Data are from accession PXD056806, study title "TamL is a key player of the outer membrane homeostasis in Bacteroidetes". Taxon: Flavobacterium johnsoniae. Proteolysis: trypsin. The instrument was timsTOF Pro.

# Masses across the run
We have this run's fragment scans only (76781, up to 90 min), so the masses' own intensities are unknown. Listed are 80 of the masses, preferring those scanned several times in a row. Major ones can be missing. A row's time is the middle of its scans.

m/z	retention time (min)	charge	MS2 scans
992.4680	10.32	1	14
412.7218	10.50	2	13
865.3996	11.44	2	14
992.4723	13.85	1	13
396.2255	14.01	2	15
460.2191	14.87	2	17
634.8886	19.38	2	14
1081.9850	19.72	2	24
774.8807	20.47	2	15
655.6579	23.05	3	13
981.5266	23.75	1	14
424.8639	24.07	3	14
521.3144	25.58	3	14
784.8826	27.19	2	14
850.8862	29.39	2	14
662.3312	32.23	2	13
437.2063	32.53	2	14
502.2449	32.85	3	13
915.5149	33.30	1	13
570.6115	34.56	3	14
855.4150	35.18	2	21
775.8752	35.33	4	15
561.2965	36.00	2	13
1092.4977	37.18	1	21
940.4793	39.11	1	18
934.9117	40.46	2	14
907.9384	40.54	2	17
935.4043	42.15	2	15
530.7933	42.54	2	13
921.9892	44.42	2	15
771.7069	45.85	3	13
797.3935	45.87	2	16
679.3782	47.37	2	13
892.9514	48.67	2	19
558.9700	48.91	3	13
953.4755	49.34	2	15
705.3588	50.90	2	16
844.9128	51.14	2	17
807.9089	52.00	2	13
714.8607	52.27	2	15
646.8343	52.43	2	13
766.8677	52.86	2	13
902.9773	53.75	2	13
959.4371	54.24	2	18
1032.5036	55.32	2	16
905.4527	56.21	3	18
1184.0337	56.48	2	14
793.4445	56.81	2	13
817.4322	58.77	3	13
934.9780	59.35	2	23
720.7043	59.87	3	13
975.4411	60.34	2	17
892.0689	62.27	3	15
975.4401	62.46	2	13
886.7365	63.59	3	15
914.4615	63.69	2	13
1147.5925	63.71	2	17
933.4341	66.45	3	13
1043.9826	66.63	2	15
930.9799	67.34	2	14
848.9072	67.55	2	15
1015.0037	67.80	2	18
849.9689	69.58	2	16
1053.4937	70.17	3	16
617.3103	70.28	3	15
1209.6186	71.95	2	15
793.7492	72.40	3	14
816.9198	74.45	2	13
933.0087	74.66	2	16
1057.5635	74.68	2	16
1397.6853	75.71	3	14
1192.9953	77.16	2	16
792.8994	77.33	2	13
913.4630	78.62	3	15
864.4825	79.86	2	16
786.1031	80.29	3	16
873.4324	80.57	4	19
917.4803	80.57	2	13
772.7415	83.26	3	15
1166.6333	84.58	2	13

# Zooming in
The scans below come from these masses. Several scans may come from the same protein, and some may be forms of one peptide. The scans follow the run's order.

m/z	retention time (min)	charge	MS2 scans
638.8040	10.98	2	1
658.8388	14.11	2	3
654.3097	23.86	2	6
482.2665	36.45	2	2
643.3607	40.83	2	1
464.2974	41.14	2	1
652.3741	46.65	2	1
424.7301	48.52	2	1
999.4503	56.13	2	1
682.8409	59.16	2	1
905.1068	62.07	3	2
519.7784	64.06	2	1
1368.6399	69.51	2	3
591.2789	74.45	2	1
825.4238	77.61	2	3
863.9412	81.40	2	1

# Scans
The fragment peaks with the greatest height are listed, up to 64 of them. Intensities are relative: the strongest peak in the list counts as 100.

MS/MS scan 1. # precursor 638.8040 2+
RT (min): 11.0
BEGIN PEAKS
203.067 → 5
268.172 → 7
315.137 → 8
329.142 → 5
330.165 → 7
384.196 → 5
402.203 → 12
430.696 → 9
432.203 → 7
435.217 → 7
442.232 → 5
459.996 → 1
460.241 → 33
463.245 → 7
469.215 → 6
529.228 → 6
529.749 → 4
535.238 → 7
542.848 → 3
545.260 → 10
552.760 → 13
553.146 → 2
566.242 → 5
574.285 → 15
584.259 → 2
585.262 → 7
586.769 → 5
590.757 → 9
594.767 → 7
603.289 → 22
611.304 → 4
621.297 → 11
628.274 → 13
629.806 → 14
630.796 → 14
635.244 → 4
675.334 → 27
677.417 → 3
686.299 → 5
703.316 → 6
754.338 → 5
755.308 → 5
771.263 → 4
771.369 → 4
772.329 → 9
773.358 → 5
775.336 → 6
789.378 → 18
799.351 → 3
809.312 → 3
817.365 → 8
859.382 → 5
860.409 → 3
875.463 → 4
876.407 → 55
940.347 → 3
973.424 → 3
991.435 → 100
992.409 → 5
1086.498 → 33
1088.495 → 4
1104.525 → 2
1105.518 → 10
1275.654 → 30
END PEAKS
Likeliest peptide: ATLDSNTNPSEK [99%]
From: beta-N-acetylhexosaminidase (Fjoh_4819, A5FAE4)
Annotation:
BEGIN PEAKS
203.067 → 5 = internal DS
268.172 → 7 = ?
315.137 → 8 = ?
329.142 → 5 = ?
330.165 → 7 = internal TLD
384.196 → 5 = ?
402.203 → 12 = ?
430.696 → 9 = ?
432.203 → 7 = ?
435.217 → 7 = ?
442.232 → 5 = y(4)-H2O
459.996 → 1 = ?
460.241 → 33 = y(4)
463.245 → 7 = ?
469.215 → 6 = ?
529.228 → 6 = ?
529.749 → 4 = ?
535.238 → 7 = ?
542.848 → 3 = ?
545.260 → 10 = ?
552.760 → 13 = y(10)++
553.146 → 2 = ?
566.242 → 5 = ?
574.285 → 15 = y(5)
584.259 → 2 = b(6)-H2O
585.262 → 7 = b(6)-NH3
586.769 → 5 = ?
590.757 → 9 = ?
594.767 → 7 = y(11)-NH3++
603.289 → 22 = y(11)++
611.304 → 4 = ?
621.297 → 11 = ?
628.274 → 13 = ?
629.806 → 14 = precursor-H2O++
630.796 → 14 = ?
635.244 → 4 = ?
675.334 → 27 = y(6)
677.417 → 3 = ?
686.299 → 5 = b(7)-NH3
703.316 → 6 = b(7)
754.338 → 5 = ?
755.308 → 5 = ?
771.263 → 4 = ?
771.369 → 4 = y(7)-H2O
772.329 → 9 = ?
773.358 → 5 = ?
775.336 → 6 = ?
789.378 → 18 = y(7)
799.351 → 3 = b(8)-H2O
809.312 → 3 = ?
817.365 → 8 = b(8)
859.382 → 5 = y(8)-NH3
860.409 → 3 = ?
875.463 → 4 = ?
876.407 → 55 = y(8)
940.347 → 3 = ?
973.424 → 3 = y(9)-H2O
991.435 → 100 = y(9)
992.409 → 5 = ?
1086.498 → 33 = y(10)-H2O
1088.495 → 4 = ?
1104.525 → 2 = y(10)
1105.518 → 10 = ?
1275.654 → 30 = ?
END PEAKS

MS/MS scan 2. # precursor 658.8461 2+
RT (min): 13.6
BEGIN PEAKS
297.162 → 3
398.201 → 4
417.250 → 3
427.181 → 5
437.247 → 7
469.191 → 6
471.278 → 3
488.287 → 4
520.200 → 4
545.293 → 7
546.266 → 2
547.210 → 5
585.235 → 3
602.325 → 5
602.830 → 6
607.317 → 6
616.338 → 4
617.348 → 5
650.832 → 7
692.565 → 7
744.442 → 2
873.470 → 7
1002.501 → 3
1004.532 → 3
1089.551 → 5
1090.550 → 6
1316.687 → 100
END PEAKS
Likeliest peptide: NLSEEKQAEIR [99%]
From: Tetraacyldisaccharide 4'-kinase (lpxK, A5FNE6)
Annotation:
BEGIN PEAKS
297.162 → 3 = b(3)-H2O
398.201 → 4 = ?
417.250 → 3 = y(3)
427.181 → 5 = b(4)-NH3
437.247 → 7 = y(7)++
469.191 → 6 = ?
471.278 → 3 = ?
488.287 → 4 = y(4)
520.200 → 4 = ?
545.293 → 7 = y(9)++
546.266 → 2 = ?
547.210 → 5 = ?
585.235 → 3 = ?
602.325 → 5 = ?
602.830 → 6 = ?
607.317 → 6 = ?
616.338 → 4 = y(5)
617.348 → 5 = ?
650.832 → 7 = ?
692.565 → 7 = ?
744.442 → 2 = y(6)
873.470 → 7 = y(7)
1002.501 → 3 = ?
1004.532 → 3 = ?
1089.551 → 5 = y(9)
1090.550 → 6 = y(9) 13C
1316.687 → 100 = precursor
END PEAKS

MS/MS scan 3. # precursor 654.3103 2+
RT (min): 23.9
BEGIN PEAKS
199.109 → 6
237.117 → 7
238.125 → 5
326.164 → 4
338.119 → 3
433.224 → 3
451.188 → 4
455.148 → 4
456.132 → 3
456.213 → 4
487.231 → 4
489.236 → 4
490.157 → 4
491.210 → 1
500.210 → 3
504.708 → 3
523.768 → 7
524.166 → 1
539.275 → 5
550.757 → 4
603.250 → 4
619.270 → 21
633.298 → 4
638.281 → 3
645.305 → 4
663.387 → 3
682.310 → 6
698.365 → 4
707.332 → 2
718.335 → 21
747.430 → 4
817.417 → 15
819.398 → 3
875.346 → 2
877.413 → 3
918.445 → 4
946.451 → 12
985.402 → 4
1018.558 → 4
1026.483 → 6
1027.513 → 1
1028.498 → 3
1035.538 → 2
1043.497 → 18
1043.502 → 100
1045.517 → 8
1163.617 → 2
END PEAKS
Likeliest peptide: TYPEVVNDENK [99%]
From: beta-N-acetylhexosaminidase (Fjoh_4819, A5FAE4)
Annotation:
BEGIN PEAKS
199.109 → 6 = ?
237.117 → 7 = ?
238.125 → 5 = ?
326.164 → 4 = ?
338.119 → 3 = ?
433.224 → 3 = ?
451.188 → 4 = ?
455.148 → 4 = ?
456.132 → 3 = ?
456.213 → 4 = ?
487.231 → 4 = ?
489.236 → 4 = internal YPEV
490.157 → 4 = ?
491.210 → 1 = b(4)
500.210 → 3 = ?
504.708 → 3 = ?
523.768 → 7 = ?
524.166 → 1 = ?
539.275 → 5 = ?
550.757 → 4 = ?
603.250 → 4 = ?
619.270 → 21 = y(5)
633.298 → 4 = ?
638.281 → 3 = ?
645.305 → 4 = precursor-H2O++
663.387 → 3 = ?
682.310 → 6 = ?
698.365 → 4 = ?
707.332 → 2 = ?
718.335 → 21 = y(6)
747.430 → 4 = ?
817.417 → 15 = y(7)
819.398 → 3 = ?
875.346 → 2 = ?
877.413 → 3 = ?
918.445 → 4 = ?
946.451 → 12 = y(8)
985.402 → 4 = ?
1018.558 → 4 = ?
1026.483 → 6 = y(9)-NH3
1027.513 → 1 = ?
1028.498 → 3 = ?
1035.538 → 2 = ?
1043.497 → 18 = ?
1043.502 → 100 = y(9)
1045.517 → 8 = ?
1163.617 → 2 = ?
END PEAKS

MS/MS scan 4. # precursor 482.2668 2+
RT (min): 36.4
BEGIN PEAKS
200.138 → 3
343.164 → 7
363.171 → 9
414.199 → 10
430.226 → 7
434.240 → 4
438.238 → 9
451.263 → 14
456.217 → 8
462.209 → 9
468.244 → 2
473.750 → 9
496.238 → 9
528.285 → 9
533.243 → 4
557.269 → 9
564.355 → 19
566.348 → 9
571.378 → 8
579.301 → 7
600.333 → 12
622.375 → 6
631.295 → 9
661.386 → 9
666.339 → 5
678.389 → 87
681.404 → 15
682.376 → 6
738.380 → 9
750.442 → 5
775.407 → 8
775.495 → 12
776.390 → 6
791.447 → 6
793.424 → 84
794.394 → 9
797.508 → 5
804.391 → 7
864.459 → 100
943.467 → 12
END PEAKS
Likeliest peptide: VADNLYIR [99%]
From: beta-N-acetylhexosaminidase (Fjoh_4819, A5FAE4)
Annotation:
BEGIN PEAKS
200.138 → 3 = ?
343.164 → 7 = internal DNL
363.171 → 9 = ?
414.199 → 10 = internal ADNL
430.226 → 7 = ?
434.240 → 4 = y(3)-NH3
438.238 → 9 = ?
451.263 → 14 = y(3)
456.217 → 8 = ?
462.209 → 9 = ?
468.244 → 2 = ?
473.750 → 9 = precursor-NH3++
496.238 → 9 = b(5)-NH3
528.285 → 9 = ?
533.243 → 4 = ?
557.269 → 9 = ?
564.355 → 19 = y(4)
566.348 → 9 = ?
571.378 → 8 = ?
579.301 → 7 = ?
600.333 → 12 = ?
622.375 → 6 = ?
631.295 → 9 = ?
661.386 → 9 = ?
666.339 → 5 = ?
678.389 → 87 = y(5)
681.404 → 15 = ?
682.376 → 6 = ?
738.380 → 9 = ?
750.442 → 5 = ?
775.407 → 8 = y(6)-H2O
775.495 → 12 = ?
776.390 → 6 = y(6)-NH3
791.447 → 6 = ?
793.424 → 84 = y(6)
794.394 → 9 = ?
797.508 → 5 = ?
804.391 → 7 = ?
864.459 → 100 = y(7)
943.467 → 12 = ?
END PEAKS

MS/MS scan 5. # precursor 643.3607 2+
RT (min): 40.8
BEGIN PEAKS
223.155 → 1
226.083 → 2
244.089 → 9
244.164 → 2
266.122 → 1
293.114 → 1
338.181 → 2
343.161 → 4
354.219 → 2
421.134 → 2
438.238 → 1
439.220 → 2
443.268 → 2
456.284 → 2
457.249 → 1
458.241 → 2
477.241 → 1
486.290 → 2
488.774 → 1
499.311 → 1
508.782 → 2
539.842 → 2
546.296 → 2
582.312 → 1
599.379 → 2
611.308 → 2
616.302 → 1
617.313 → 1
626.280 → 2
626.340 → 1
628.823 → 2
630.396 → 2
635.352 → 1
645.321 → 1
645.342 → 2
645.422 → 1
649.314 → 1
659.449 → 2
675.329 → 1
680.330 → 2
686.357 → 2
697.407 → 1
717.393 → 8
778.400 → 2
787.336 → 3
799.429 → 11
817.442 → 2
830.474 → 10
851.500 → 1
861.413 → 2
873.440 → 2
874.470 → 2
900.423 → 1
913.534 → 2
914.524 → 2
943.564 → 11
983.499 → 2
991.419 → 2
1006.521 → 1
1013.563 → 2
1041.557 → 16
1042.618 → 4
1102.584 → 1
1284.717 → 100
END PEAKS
Likeliest peptide: DQVIITNNLQK [90%]
From: Histidine kinase (SAMN05444388_102199, A0A1M5IQK4)
Annotation:
BEGIN PEAKS
223.155 → 1 = ?
226.083 → 2 = b(2)-H2O
244.089 → 9 = b(2)
244.164 → 2 = ?
266.122 → 1 = ?
293.114 → 1 = ?
338.181 → 2 = ?
343.161 → 4 = b(3)
354.219 → 2 = ?
421.134 → 2 = ?
438.238 → 1 = b(4)-H2O
439.220 → 2 = b(4)-NH3
443.268 → 2 = ?
456.284 → 2 = ?
457.249 → 1 = ?
458.241 → 2 = ?
477.241 → 1 = ?
486.290 → 2 = ?
488.774 → 1 = ?
499.311 → 1 = ?
508.782 → 2 = ?
539.842 → 2 = ?
546.296 → 2 = ?
582.312 → 1 = ?
599.379 → 2 = ?
611.308 → 2 = ?
616.302 → 1 = ?
617.313 → 1 = ?
626.280 → 2 = ?
626.340 → 1 = ?
628.823 → 2 = ?
630.396 → 2 = ?
635.352 → 1 = ?
645.321 → 1 = ?
645.342 → 2 = ?
645.422 → 1 = ?
649.314 → 1 = ?
659.449 → 2 = ?
675.329 → 1 = ?
680.330 → 2 = ?
686.357 → 2 = ?
697.407 → 1 = ?
717.393 → 8 = y(6)
778.400 → 2 = ?
787.336 → 3 = ?
799.429 → 11 = ?
817.442 → 2 = ?
830.474 → 10 = y(7)
851.500 → 1 = ?
861.413 → 2 = ?
873.440 → 2 = ?
874.470 → 2 = ?
900.423 → 1 = ?
913.534 → 2 = ?
914.524 → 2 = ?
943.564 → 11 = y(8)
983.499 → 2 = ?
991.419 → 2 = ?
1006.521 → 1 = ?
1013.563 → 2 = ?
1041.557 → 16 = ?
1042.618 → 4 = y(9)
1102.584 → 1 = ?
1284.717 → 100 = ?
END PEAKS

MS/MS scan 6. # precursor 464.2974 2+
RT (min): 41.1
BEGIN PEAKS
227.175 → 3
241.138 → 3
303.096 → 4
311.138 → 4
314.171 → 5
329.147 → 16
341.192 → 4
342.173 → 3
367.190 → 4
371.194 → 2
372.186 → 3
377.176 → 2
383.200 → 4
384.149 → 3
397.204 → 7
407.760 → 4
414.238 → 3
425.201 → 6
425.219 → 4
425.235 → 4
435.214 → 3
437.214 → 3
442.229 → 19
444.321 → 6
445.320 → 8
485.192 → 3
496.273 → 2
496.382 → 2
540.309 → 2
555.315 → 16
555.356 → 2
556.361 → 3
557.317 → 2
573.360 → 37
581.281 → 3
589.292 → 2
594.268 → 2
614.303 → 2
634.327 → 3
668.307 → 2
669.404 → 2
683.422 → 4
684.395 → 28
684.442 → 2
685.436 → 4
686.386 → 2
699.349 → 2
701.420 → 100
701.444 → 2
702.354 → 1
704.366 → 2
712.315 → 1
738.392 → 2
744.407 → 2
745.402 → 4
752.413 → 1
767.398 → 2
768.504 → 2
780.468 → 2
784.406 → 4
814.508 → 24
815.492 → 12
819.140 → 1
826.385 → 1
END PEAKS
Likeliest peptide: IIQEAIIK [85%]
From: beta-N-acetylhexosaminidase (Fjoh_4819, A5FAE4)
Annotation:
BEGIN PEAKS
227.175 → 3 = b(2)
241.138 → 3 = ?
303.096 → 4 = ?
311.138 → 4 = internal QEA-H2O
314.171 → 5 = internal EAI
329.147 → 16 = internal QEA
341.192 → 4 = ?
342.173 → 3 = ?
367.190 → 4 = ?
371.194 → 2 = internal IQE
372.186 → 3 = ?
377.176 → 2 = ?
383.200 → 4 = ?
384.149 → 3 = ?
397.204 → 7 = ?
407.760 → 4 = y(7)++
414.238 → 3 = ?
425.201 → 6 = ?
425.219 → 4 = ?
425.235 → 4 = ?
435.214 → 3 = ?
437.214 → 3 = ?
442.229 → 19 = internal IQEA
444.321 → 6 = y(4)
445.320 → 8 = ?
485.192 → 3 = ?
496.273 → 2 = ?
496.382 → 2 = ?
540.309 → 2 = ?
555.315 → 16 = b(5)
555.356 → 2 = y(5)-H2O
556.361 → 3 = ?
557.317 → 2 = ?
573.360 → 37 = y(5)
581.281 → 3 = ?
589.292 → 2 = ?
594.268 → 2 = ?
614.303 → 2 = ?
634.327 → 3 = ?
668.307 → 2 = ?
669.404 → 2 = ?
683.422 → 4 = y(6)-H2O
684.395 → 28 = y(6)-NH3
684.442 → 2 = ?
685.436 → 4 = ?
686.386 → 2 = ?
699.349 → 2 = ?
701.420 → 100 = y(6)
701.444 → 2 = ?
702.354 → 1 = ?
704.366 → 2 = ?
712.315 → 1 = ?
738.392 → 2 = ?
744.407 → 2 = ?
745.402 → 4 = ?
752.413 → 1 = ?
767.398 → 2 = ?
768.504 → 2 = ?
780.468 → 2 = ?
784.406 → 4 = ?
814.508 → 24 = y(7)
815.492 → 12 = ?
819.140 → 1 = ?
826.385 → 1 = ?
END PEAKS

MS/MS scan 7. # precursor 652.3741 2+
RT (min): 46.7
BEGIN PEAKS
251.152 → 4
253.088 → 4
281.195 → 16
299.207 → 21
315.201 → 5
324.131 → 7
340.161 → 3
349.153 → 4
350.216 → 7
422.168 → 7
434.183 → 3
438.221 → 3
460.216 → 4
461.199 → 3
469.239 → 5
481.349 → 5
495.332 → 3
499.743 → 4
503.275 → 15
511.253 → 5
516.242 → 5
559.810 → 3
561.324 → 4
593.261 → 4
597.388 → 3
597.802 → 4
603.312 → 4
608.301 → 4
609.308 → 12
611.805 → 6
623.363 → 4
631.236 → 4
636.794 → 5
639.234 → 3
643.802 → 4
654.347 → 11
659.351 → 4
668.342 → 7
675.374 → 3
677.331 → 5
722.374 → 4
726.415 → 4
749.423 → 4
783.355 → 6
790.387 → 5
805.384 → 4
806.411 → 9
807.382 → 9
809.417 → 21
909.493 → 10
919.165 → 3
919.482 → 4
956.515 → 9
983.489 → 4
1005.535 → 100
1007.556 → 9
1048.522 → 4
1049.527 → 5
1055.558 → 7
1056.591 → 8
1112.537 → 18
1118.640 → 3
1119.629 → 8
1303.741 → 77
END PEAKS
Likeliest peptide: GKLPVSINNSFK [90%]
From: beta-N-acetylhexosaminidase (Fjoh_4819, A5FAE4)
Annotation:
BEGIN PEAKS
251.152 → 4 = ?
253.088 → 4 = ?
281.195 → 16 = b(3)-H2O
299.207 → 21 = b(3)
315.201 → 5 = ?
324.131 → 7 = ?
340.161 → 3 = ?
349.153 → 4 = internal NSF
350.216 → 7 = ?
422.168 → 7 = ?
434.183 → 3 = ?
438.221 → 3 = ?
460.216 → 4 = ?
461.199 → 3 = ?
469.239 → 5 = ?
481.349 → 5 = ?
495.332 → 3 = b(5)
499.743 → 4 = ?
503.275 → 15 = y(9)++
511.253 → 5 = ?
516.242 → 5 = ?
559.810 → 3 = y(10)++
561.324 → 4 = ?
593.261 → 4 = ?
597.388 → 3 = ?
597.802 → 4 = ?
603.312 → 4 = ?
608.301 → 4 = ?
609.308 → 12 = y(5)
611.805 → 6 = ?
623.363 → 4 = ?
631.236 → 4 = ?
636.794 → 5 = ?
639.234 → 3 = ?
643.802 → 4 = ?
654.347 → 11 = ?
659.351 → 4 = ?
668.342 → 7 = ?
675.374 → 3 = ?
677.331 → 5 = ?
722.374 → 4 = y(6)
726.415 → 4 = ?
749.423 → 4 = ?
783.355 → 6 = ?
790.387 → 5 = ?
805.384 → 4 = ?
806.411 → 9 = ?
807.382 → 9 = ?
809.417 → 21 = y(7)
909.493 → 10 = ?
919.165 → 3 = ?
919.482 → 4 = ?
956.515 → 9 = ?
983.489 → 4 = ?
1005.535 → 100 = y(9)
1007.556 → 9 = ?
1048.522 → 4 = ?
1049.527 → 5 = ?
1055.558 → 7 = ?
1056.591 → 8 = ?
1112.537 → 18 = ?
1118.640 → 3 = y(10)
1119.629 → 8 = ?
1303.741 → 77 = precursor
END PEAKS

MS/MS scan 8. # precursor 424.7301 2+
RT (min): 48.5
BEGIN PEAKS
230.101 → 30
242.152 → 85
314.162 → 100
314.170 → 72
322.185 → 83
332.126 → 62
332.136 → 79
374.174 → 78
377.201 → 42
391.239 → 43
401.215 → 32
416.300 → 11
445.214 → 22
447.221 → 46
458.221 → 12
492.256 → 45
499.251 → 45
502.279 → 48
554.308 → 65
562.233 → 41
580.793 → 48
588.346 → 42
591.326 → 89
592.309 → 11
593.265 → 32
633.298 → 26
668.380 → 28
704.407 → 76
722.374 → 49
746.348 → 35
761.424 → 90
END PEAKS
Likeliest peptide: SGLAEMLK [98%]
From: 3-dehydroquinate synthase (SAMN05444388_11541, A0A1M5UYG7)
Annotation:
BEGIN PEAKS
230.101 → 30 = ?
242.152 → 85 = internal GLA
314.162 → 100 = ?
314.170 → 72 = internal LAE
322.185 → 83 = ?
332.126 → 62 = internal AEM
332.136 → 79 = ?
374.174 → 78 = internal EML
377.201 → 42 = ?
391.239 → 43 = y(3)
401.215 → 32 = ?
416.300 → 11 = ?
445.214 → 22 = internal LAEM
447.221 → 46 = ?
458.221 → 12 = b(5)
492.256 → 45 = ?
499.251 → 45 = ?
502.279 → 48 = y(4)-H2O
554.308 → 65 = ?
562.233 → 41 = ?
580.793 → 48 = ?
588.346 → 42 = ?
591.326 → 89 = y(5)
592.309 → 11 = ?
593.265 → 32 = ?
633.298 → 26 = ?
668.380 → 28 = ?
704.407 → 76 = y(6)
722.374 → 49 = ?
746.348 → 35 = ?
761.424 → 90 = y(7)
END PEAKS

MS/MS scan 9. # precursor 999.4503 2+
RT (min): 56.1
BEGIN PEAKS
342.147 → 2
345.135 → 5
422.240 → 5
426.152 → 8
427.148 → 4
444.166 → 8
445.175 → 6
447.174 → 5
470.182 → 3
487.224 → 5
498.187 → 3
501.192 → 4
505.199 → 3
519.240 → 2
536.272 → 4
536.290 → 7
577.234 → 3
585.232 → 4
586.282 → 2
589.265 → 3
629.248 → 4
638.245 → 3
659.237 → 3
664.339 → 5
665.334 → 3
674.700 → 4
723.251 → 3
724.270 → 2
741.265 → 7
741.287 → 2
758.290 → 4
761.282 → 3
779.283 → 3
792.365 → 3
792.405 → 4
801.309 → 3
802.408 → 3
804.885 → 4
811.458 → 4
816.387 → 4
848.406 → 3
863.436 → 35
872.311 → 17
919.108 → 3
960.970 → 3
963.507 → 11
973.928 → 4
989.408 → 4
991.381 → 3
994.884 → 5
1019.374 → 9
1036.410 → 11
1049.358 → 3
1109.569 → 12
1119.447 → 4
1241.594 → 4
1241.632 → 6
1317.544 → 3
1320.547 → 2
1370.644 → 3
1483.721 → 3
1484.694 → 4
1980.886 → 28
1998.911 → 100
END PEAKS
Likeliest peptide: QDEAANEMFVAQQNFQK [99%]
From: Tetratricopeptide TPR_2 repeat protein (Fjoh_0213, A5FNH4)
Annotation:
BEGIN PEAKS
342.147 → 2 = ?
345.135 → 5 = a(3)
422.240 → 5 = y(3)
426.152 → 8 = ?
427.148 → 4 = b(4)-NH3
444.166 → 8 = b(4)
445.175 → 6 = ?
447.174 → 5 = ?
470.182 → 3 = ?
487.224 → 5 = ?
498.187 → 3 = b(5)-NH3
501.192 → 4 = ?
505.199 → 3 = ?
519.240 → 2 = ?
536.272 → 4 = ?
536.290 → 7 = y(4)
577.234 → 3 = ?
585.232 → 4 = ?
586.282 → 2 = ?
589.265 → 3 = ?
629.248 → 4 = b(6)
638.245 → 3 = ?
659.237 → 3 = ?
664.339 → 5 = y(5)
665.334 → 3 = ?
674.700 → 4 = ?
723.251 → 3 = ?
724.270 → 2 = ?
741.265 → 7 = b(7)-NH3
741.287 → 2 = ?
758.290 → 4 = b(7)
761.282 → 3 = ?
779.283 → 3 = ?
792.365 → 3 = ?
792.405 → 4 = y(6)
801.309 → 3 = ?
802.408 → 3 = ?
804.885 → 4 = y(14)-NH3++
811.458 → 4 = ?
816.387 → 4 = ?
848.406 → 3 = ?
863.436 → 35 = y(7)
872.311 → 17 = b(8)-NH3
919.108 → 3 = ?
960.970 → 3 = ?
963.507 → 11 = ?
973.928 → 4 = ?
989.408 → 4 = ?
991.381 → 3 = ?
994.884 → 5 = ?
1019.374 → 9 = b(9)-NH3
1036.410 → 11 = b(9)
1049.358 → 3 = ?
1109.569 → 12 = y(9)
1119.447 → 4 = ?
1241.594 → 4 = ?
1241.632 → 6 = ?
1317.544 → 3 = b(12)-NH3
1320.547 → 2 = ?
1370.644 → 3 = ?
1483.721 → 3 = y(12)
1484.694 → 4 = ?
1980.886 → 28 = ?
1998.911 → 100 = ?
END PEAKS

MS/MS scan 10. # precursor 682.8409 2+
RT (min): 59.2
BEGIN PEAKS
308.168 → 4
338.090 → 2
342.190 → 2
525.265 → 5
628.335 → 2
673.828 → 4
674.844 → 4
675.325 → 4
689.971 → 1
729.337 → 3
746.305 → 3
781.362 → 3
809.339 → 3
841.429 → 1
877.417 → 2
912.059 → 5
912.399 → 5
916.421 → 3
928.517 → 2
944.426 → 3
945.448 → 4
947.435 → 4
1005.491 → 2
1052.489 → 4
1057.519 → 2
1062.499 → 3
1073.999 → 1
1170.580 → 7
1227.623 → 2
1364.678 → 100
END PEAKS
Likeliest peptide: HGLIYDAAYWR [90%]
From: 3-dehydroquinate synthase (SAMN05444388_11541, A0A1M5UYG7)
Annotation:
BEGIN PEAKS
308.168 → 4 = b(3)
338.090 → 2 = ?
342.190 → 2 = ?
525.265 → 5 = ?
628.335 → 2 = ?
673.828 → 4 = precursor-H2O++
674.844 → 4 = ?
675.325 → 4 = ?
689.971 → 1 = ?
729.337 → 3 = ?
746.305 → 3 = ?
781.362 → 3 = y(6)
809.339 → 3 = ?
841.429 → 1 = b(8)
877.417 → 2 = ?
912.059 → 5 = ?
912.399 → 5 = ?
916.421 → 3 = ?
928.517 → 2 = ?
944.426 → 3 = y(7)
945.448 → 4 = ?
947.435 → 4 = ?
1005.491 → 2 = ?
1052.489 → 4 = ?
1057.519 → 2 = y(8)
1062.499 → 3 = ?
1073.999 → 1 = ?
1170.580 → 7 = y(9)
1227.623 → 2 = y(10)
1364.678 → 100 = precursor
END PEAKS

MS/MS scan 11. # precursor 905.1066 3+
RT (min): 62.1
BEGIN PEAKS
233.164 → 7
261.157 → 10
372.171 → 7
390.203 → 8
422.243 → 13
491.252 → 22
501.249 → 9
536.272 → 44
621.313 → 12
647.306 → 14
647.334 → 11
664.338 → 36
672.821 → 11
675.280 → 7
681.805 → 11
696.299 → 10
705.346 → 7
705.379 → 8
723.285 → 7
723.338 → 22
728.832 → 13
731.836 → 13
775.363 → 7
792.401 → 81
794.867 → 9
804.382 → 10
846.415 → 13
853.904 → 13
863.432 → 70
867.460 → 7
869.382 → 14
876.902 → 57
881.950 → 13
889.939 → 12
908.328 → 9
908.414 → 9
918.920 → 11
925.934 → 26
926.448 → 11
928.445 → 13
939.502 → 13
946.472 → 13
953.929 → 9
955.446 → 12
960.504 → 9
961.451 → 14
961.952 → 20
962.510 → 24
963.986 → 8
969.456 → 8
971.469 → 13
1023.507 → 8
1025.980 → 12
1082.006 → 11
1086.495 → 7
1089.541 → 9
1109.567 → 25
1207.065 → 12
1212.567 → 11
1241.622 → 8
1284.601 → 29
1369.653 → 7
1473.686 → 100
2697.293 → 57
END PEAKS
Compared with scan 9, this peptide measures about 715.41 Da heavier. The peaks in common include that scan's y(3), y(5), y(6), y(7) and y(9). Moved by the same mass: scan 9's b(7) to 1473.69 (b(13) here).
Likeliest peptide: FIETPKQDEAANEMFVAQQNFQK [99%]
From: Tetratricopeptide TPR_2 repeat protein (Fjoh_0213, A5FNH4)
Annotation:
BEGIN PEAKS
233.164 → 7 = a(2)
261.157 → 10 = b(2)
372.171 → 7 = ?
390.203 → 8 = b(3)
422.243 → 13 = y(3)
491.252 → 22 = b(4)
501.249 → 9 = ?
536.272 → 44 = ?
621.313 → 12 = ?
647.306 → 14 = y(5)-NH3
647.334 → 11 = ?
664.338 → 36 = y(5)
672.821 → 11 = b(12)++
675.280 → 7 = ?
681.805 → 11 = ?
696.299 → 10 = ?
705.346 → 7 = ?
705.379 → 8 = ?
723.285 → 7 = ?
723.338 → 22 = ?
728.832 → 13 = b(13)-NH3++
731.836 → 13 = ?
775.363 → 7 = y(6)-NH3
792.401 → 81 = y(6)
794.867 → 9 = ?
804.382 → 10 = y(14)-H2O++
846.415 → 13 = y(7)-NH3
853.904 → 13 = ?
863.432 → 70 = y(7)
867.460 → 7 = ?
869.382 → 14 = y(15)-NH3++
876.902 → 57 = ?
881.950 → 13 = ?
889.939 → 12 = ?
908.328 → 9 = ?
908.414 → 9 = ?
918.920 → 11 = ?
925.934 → 26 = b(16)++
926.448 → 11 = ?
928.445 → 13 = ?
939.502 → 13 = ?
946.472 → 13 = ?
953.929 → 9 = ?
955.446 → 12 = ?
960.504 → 9 = ?
961.451 → 14 = b(17)++
961.952 → 20 = b(17)++ 13C
962.510 → 24 = y(8)
963.986 → 8 = ?
969.456 → 8 = ?
971.469 → 13 = ?
1023.507 → 8 = ?
1025.980 → 12 = ?
1082.006 → 11 = ?
1086.495 → 7 = ?
1089.541 → 9 = ?
1109.567 → 25 = y(9)
1207.065 → 12 = ?
1212.567 → 11 = b(11)-H2O
1241.622 → 8 = ?
1284.601 → 29 = ?
1369.653 → 7 = y(11)
1473.686 → 100 = b(13)
2697.293 → 57 = ?
END PEAKS

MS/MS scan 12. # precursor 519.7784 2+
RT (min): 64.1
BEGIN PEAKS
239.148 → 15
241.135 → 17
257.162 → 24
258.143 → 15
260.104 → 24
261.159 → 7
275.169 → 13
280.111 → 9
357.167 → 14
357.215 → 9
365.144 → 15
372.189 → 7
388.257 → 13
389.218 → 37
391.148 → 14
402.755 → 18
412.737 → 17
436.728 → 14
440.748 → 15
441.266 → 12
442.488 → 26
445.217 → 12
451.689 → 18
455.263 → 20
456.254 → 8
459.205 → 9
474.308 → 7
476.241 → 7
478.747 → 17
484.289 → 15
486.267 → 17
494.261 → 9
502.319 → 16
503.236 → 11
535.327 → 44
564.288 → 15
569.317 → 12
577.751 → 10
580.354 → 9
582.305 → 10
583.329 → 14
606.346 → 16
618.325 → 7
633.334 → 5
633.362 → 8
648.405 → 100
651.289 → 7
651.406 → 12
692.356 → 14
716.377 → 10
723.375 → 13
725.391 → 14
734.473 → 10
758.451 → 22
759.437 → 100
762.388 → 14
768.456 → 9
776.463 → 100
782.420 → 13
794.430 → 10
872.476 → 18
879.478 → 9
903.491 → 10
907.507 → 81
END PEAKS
Likeliest peptide: MMQLFLQK [99%]
From: beta-N-acetylhexosaminidase (Fjoh_4819, A5FAE4)
Annotation:
BEGIN PEAKS
239.148 → 15 = ?
241.135 → 17 = ?
257.162 → 24 = y(2)-H2O
258.143 → 15 = y(2)-NH3
260.104 → 24 = ?
261.159 → 7 = ?
275.169 → 13 = y(2)
280.111 → 9 = ?
357.167 → 14 = ?
357.215 → 9 = ?
365.144 → 15 = ?
372.189 → 7 = ?
388.257 → 13 = y(3)
389.218 → 37 = internal QLF
391.148 → 14 = b(3)
402.755 → 18 = ?
412.737 → 17 = ?
436.728 → 14 = ?
440.748 → 15 = ?
441.266 → 12 = ?
442.488 → 26 = ?
445.217 → 12 = ?
451.689 → 18 = ?
455.263 → 20 = ?
456.254 → 8 = ?
459.205 → 9 = ?
474.308 → 7 = ?
476.241 → 7 = ?
478.747 → 17 = ?
484.289 → 15 = ?
486.267 → 17 = ?
494.261 → 9 = ?
502.319 → 16 = ?
503.236 → 11 = ?
535.327 → 44 = y(4)
564.288 → 15 = ?
569.317 → 12 = ?
577.751 → 10 = ?
580.354 → 9 = ?
582.305 → 10 = ?
583.329 → 14 = ?
606.346 → 16 = ?
618.325 → 7 = ?
633.334 → 5 = ?
633.362 → 8 = ?
648.405 → 100 = y(5)
651.289 → 7 = b(5)
651.406 → 12 = ?
692.356 → 14 = ?
716.377 → 10 = ?
723.375 → 13 = ?
725.391 → 14 = ?
734.473 → 10 = ?
758.451 → 22 = ?
759.437 → 100 = y(6)-NH3
762.388 → 14 = ?
768.456 → 9 = ?
776.463 → 100 = y(6)
782.420 → 13 = ?
794.430 → 10 = ?
872.476 → 18 = ?
879.478 → 9 = ?
903.491 → 10 = ?
907.507 → 81 = y(7)
END PEAKS

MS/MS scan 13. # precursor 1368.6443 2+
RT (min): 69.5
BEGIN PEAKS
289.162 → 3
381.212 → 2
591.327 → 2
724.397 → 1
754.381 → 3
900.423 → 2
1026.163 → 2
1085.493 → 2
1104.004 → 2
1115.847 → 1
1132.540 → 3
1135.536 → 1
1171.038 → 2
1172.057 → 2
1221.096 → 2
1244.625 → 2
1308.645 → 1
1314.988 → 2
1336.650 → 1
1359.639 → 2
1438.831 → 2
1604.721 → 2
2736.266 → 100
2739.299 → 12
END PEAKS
Likeliest peptide: not identified

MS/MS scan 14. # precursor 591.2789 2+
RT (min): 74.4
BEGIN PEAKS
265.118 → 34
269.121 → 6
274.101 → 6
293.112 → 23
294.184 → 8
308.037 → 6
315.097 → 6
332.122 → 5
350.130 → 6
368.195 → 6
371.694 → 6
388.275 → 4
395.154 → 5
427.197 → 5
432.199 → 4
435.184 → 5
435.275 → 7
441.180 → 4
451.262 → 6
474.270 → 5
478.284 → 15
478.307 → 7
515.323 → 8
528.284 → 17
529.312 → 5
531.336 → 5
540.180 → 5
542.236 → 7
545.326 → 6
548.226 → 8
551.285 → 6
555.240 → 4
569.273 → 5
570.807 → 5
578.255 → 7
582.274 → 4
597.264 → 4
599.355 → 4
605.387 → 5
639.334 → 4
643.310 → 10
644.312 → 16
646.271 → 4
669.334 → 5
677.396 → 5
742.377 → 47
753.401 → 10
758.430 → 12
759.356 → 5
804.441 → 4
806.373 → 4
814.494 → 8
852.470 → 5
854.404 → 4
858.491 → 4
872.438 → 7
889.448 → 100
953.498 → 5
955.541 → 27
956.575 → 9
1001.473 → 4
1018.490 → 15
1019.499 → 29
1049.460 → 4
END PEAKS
Likeliest peptide: YEFVDSFFK [99%]
From: Signal recognition particle receptor FtsY (ftsY, A0A1M6WQJ9)
Annotation:
BEGIN PEAKS
265.118 → 34 = a(2)
269.121 → 6 = ?
274.101 → 6 = ?
293.112 → 23 = b(2)
294.184 → 8 = y(2)
308.037 → 6 = ?
315.097 → 6 = ?
332.122 → 5 = ?
350.130 → 6 = ?
368.195 → 6 = ?
371.694 → 6 = y(6)++
388.275 → 4 = ?
395.154 → 5 = ?
427.197 → 5 = ?
432.199 → 4 = ?
435.184 → 5 = ?
435.275 → 7 = ?
441.180 → 4 = ?
451.262 → 6 = ?
474.270 → 5 = ?
478.284 → 15 = ?
478.307 → 7 = ?
515.323 → 8 = ?
528.284 → 17 = y(4)
529.312 → 5 = ?
531.336 → 5 = ?
540.180 → 5 = ?
542.236 → 7 = ?
545.326 → 6 = ?
548.226 → 8 = ?
551.285 → 6 = ?
555.240 → 4 = ?
569.273 → 5 = ?
570.807 → 5 = ?
578.255 → 7 = ?
582.274 → 4 = precursor-H2O++
597.264 → 4 = ?
599.355 → 4 = ?
605.387 → 5 = ?
639.334 → 4 = ?
643.310 → 10 = y(5)
644.312 → 16 = ?
646.271 → 4 = ?
669.334 → 5 = ?
677.396 → 5 = ?
742.377 → 47 = y(6)
753.401 → 10 = ?
758.430 → 12 = ?
759.356 → 5 = ?
804.441 → 4 = ?
806.373 → 4 = ?
814.494 → 8 = ?
852.470 → 5 = ?
854.404 → 4 = ?
858.491 → 4 = ?
872.438 → 7 = ?
889.448 → 100 = y(7)
953.498 → 5 = ?
955.541 → 27 = ?
956.575 → 9 = ?
1001.473 → 4 = y(8)-NH3
1018.490 → 15 = y(8)
1019.499 → 29 = ?
1049.460 → 4 = ?
END PEAKS

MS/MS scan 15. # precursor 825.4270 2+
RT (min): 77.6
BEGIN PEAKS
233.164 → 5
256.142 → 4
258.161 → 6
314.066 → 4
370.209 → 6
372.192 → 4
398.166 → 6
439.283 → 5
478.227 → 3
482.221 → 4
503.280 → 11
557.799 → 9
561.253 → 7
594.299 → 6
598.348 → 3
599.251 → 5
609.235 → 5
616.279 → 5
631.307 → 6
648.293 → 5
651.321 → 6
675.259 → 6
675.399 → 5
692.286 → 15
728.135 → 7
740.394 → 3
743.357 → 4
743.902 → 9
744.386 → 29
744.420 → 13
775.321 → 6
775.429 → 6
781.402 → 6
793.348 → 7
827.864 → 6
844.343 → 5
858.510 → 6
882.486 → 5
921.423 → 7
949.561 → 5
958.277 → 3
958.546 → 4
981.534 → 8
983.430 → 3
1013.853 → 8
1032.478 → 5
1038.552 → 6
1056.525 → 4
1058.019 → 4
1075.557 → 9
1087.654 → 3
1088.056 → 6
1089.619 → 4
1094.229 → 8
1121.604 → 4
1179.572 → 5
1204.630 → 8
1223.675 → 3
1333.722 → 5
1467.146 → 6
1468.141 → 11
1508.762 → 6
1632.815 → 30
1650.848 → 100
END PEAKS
Likeliest peptide: YPWNMTLGAIQDLK [90%]
From: beta-N-acetylhexosaminidase (Fjoh_4819, A5FAE4)
Annotation:
BEGIN PEAKS
233.164 → 5 = ?
256.142 → 4 = ?
258.161 → 6 = ?
314.066 → 4 = ?
370.209 → 6 = ?
372.192 → 4 = ?
398.166 → 6 = ?
439.283 → 5 = ?
478.227 → 3 = ?
482.221 → 4 = ?
503.280 → 11 = y(4)
557.799 → 9 = ?
561.253 → 7 = b(4)
594.299 → 6 = ?
598.348 → 3 = y(5)-H2O
599.251 → 5 = ?
609.235 → 5 = ?
616.279 → 5 = ?
631.307 → 6 = ?
648.293 → 5 = ?
651.321 → 6 = ?
675.259 → 6 = b(5)-NH3
675.399 → 5 = ?
692.286 → 15 = b(5)
728.135 → 7 = ?
740.394 → 3 = ?
743.357 → 4 = ?
743.902 → 9 = y(13)++
744.386 → 29 = ?
744.420 → 13 = y(7)
775.321 → 6 = b(6)-H2O
775.429 → 6 = ?
781.402 → 6 = ?
793.348 → 7 = b(6)
827.864 → 6 = ?
844.343 → 5 = ?
858.510 → 6 = ?
882.486 → 5 = ?
921.423 → 7 = ?
949.561 → 5 = ?
958.277 → 3 = ?
958.546 → 4 = y(9)
981.534 → 8 = ?
983.430 → 3 = ?
1013.853 → 8 = ?
1032.478 → 5 = ?
1038.552 → 6 = ?
1056.525 → 4 = ?
1058.019 → 4 = ?
1075.557 → 9 = ?
1087.654 → 3 = ?
1088.056 → 6 = ?
1089.619 → 4 = y(10)
1094.229 → 8 = ?
1121.604 → 4 = ?
1179.572 → 5 = ?
1204.630 → 8 = ?
1223.675 → 3 = ?
1333.722 → 5 = ?
1467.146 → 6 = ?
1468.141 → 11 = ?
1508.762 → 6 = ?
1632.815 → 30 = ?
1650.848 → 100 = ?
END PEAKS

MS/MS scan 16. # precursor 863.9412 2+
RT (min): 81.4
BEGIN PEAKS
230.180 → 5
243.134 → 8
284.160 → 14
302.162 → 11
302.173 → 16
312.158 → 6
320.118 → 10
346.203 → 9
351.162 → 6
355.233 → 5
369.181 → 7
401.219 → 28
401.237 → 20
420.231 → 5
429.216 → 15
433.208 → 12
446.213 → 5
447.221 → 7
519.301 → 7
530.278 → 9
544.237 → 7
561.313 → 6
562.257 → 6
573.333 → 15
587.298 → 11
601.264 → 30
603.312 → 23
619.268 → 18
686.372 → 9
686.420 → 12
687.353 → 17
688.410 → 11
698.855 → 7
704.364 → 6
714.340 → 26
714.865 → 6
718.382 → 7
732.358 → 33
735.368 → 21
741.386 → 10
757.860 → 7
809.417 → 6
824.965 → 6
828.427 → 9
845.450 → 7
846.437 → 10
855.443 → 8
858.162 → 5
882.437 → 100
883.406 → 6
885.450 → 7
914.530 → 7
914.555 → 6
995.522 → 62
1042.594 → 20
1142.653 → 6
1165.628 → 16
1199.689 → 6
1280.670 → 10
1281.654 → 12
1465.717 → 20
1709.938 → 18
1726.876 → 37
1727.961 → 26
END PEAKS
Likeliest peptide: ELGFDGLIFTDGLAMK [99%]
From: beta-N-acetylhexosaminidase (Fjoh_4819, A5FAE4)
Annotation:
BEGIN PEAKS
230.180 → 5 = ?
243.134 → 8 = b(2)
284.160 → 14 = ?
302.162 → 11 = ?
302.173 → 16 = ?
312.158 → 6 = ?
320.118 → 10 = ?
346.203 → 9 = ?
351.162 → 6 = ?
355.233 → 5 = ?
369.181 → 7 = ?
401.219 → 28 = ?
401.237 → 20 = ?
420.231 → 5 = ?
429.216 → 15 = b(4)-H2O
433.208 → 12 = y(8)-NH3++
446.213 → 5 = ?
447.221 → 7 = b(4)
519.301 → 7 = y(5)
530.278 → 9 = ?
544.237 → 7 = b(5)-H2O
561.313 → 6 = ?
562.257 → 6 = b(5)
573.333 → 15 = ?
587.298 → 11 = ?
601.264 → 30 = b(6)-H2O
603.312 → 23 = ?
619.268 → 18 = b(6)
686.372 → 9 = ?
686.420 → 12 = ?
687.353 → 17 = ?
688.410 → 11 = ?
698.855 → 7 = ?
704.364 → 6 = a(7)
714.340 → 26 = b(7)-H2O
714.865 → 6 = ?
718.382 → 7 = ?
732.358 → 33 = b(7)
735.368 → 21 = y(7)
741.386 → 10 = ?
757.860 → 7 = ?
809.417 → 6 = ?
824.965 → 6 = ?
828.427 → 9 = ?
845.450 → 7 = b(8)
846.437 → 10 = ?
855.443 → 8 = precursor-NH3++
858.162 → 5 = ?
882.437 → 100 = y(8)
883.406 → 6 = ?
885.450 → 7 = ?
914.530 → 7 = ?
914.555 → 6 = ?
995.522 → 62 = y(9)
1042.594 → 20 = ?
1142.653 → 6 = ?
1165.628 → 16 = y(11)
1199.689 → 6 = ?
1280.670 → 10 = y(12)
1281.654 → 12 = ?
1465.717 → 20 = ?
1709.938 → 18 = ?
1726.876 → 37 = precursor
1727.961 → 26 = ?
END PEAKS
Likely interfering peptide: TSLVEGVENILNLQAK/2 at m/z 864.48, with b(3) 302.17, b(4) 401.24, y(5) 573.33, b(7) 686.37, y(6) 686.42, y(9) 1042.59

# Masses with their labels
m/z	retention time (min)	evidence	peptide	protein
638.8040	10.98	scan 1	ATLDSNTNPSEK	beta-N-acetylhexosaminidase (A5FAE4)
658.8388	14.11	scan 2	NLSEEKQAEIR	lpxK
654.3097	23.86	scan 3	TYPEVVNDENK	beta-N-acetylhexosaminidase (A5FAE4)
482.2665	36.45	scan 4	VADNLYIR	beta-N-acetylhexosaminidase (A5FAE4)
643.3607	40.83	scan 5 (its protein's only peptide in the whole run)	DQVIITNNLQK	Histidine kinase (A0A1M5IQK4) (rests on one peptide)
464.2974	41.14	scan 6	IIQEAIIK	beta-N-acetylhexosaminidase (A5FAE4)
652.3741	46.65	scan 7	GKLPVSINNSFK	beta-N-acetylhexosaminidase (A5FAE4)
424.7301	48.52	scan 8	SGLAEMLK	3-dehydroquinate synthase (A0A1M5UYG7)
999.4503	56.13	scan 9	QDEAANEMFVAQQNFQK	Tetratricopeptide TPR_2 repeat protein (A5FNH4)
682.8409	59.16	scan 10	HGLIYDAAYWR	3-dehydroquinate synthase (A0A1M5UYG7)
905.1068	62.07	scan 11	FIETPKQDEAANEMFVAQQNFQK	Tetratricopeptide TPR_2 repeat protein (A5FNH4)
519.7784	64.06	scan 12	MMQLFLQK	beta-N-acetylhexosaminidase (A5FAE4)
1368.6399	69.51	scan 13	no label	-
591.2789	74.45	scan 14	YEFVDSFFK	ftsY
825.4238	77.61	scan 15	YPWNMTLGAIQDLK	beta-N-acetylhexosaminidase (A5FAE4)
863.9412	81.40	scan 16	ELGFDGLIFTDGLAMK	beta-N-acetylhexosaminidase (A5FAE4)

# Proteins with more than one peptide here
- Scans 1, 3, 4, 6, 7, 12, 15 and 16: 8 peptides of beta-N-acetylhexosaminidase (Fjoh_4819, A5FAE4). These scans cover residues 155-168, 315-330, 573-584, 730-741, 755-762, 881-888, 967-977 and 990-997 of its 997 residues.
- Scans 8 and 10: 2 peptides of 3-dehydroquinate synthase (SAMN05444388_11541, A0A1M5UYG7). These scans cover residues 184-202 of its 364 residues.
- Scans 9 and 11: 2 peptides of Tetratricopeptide TPR_2 repeat protein (Fjoh_0213, A5FNH4). These scans cover residues 80-102 of its 259 residues.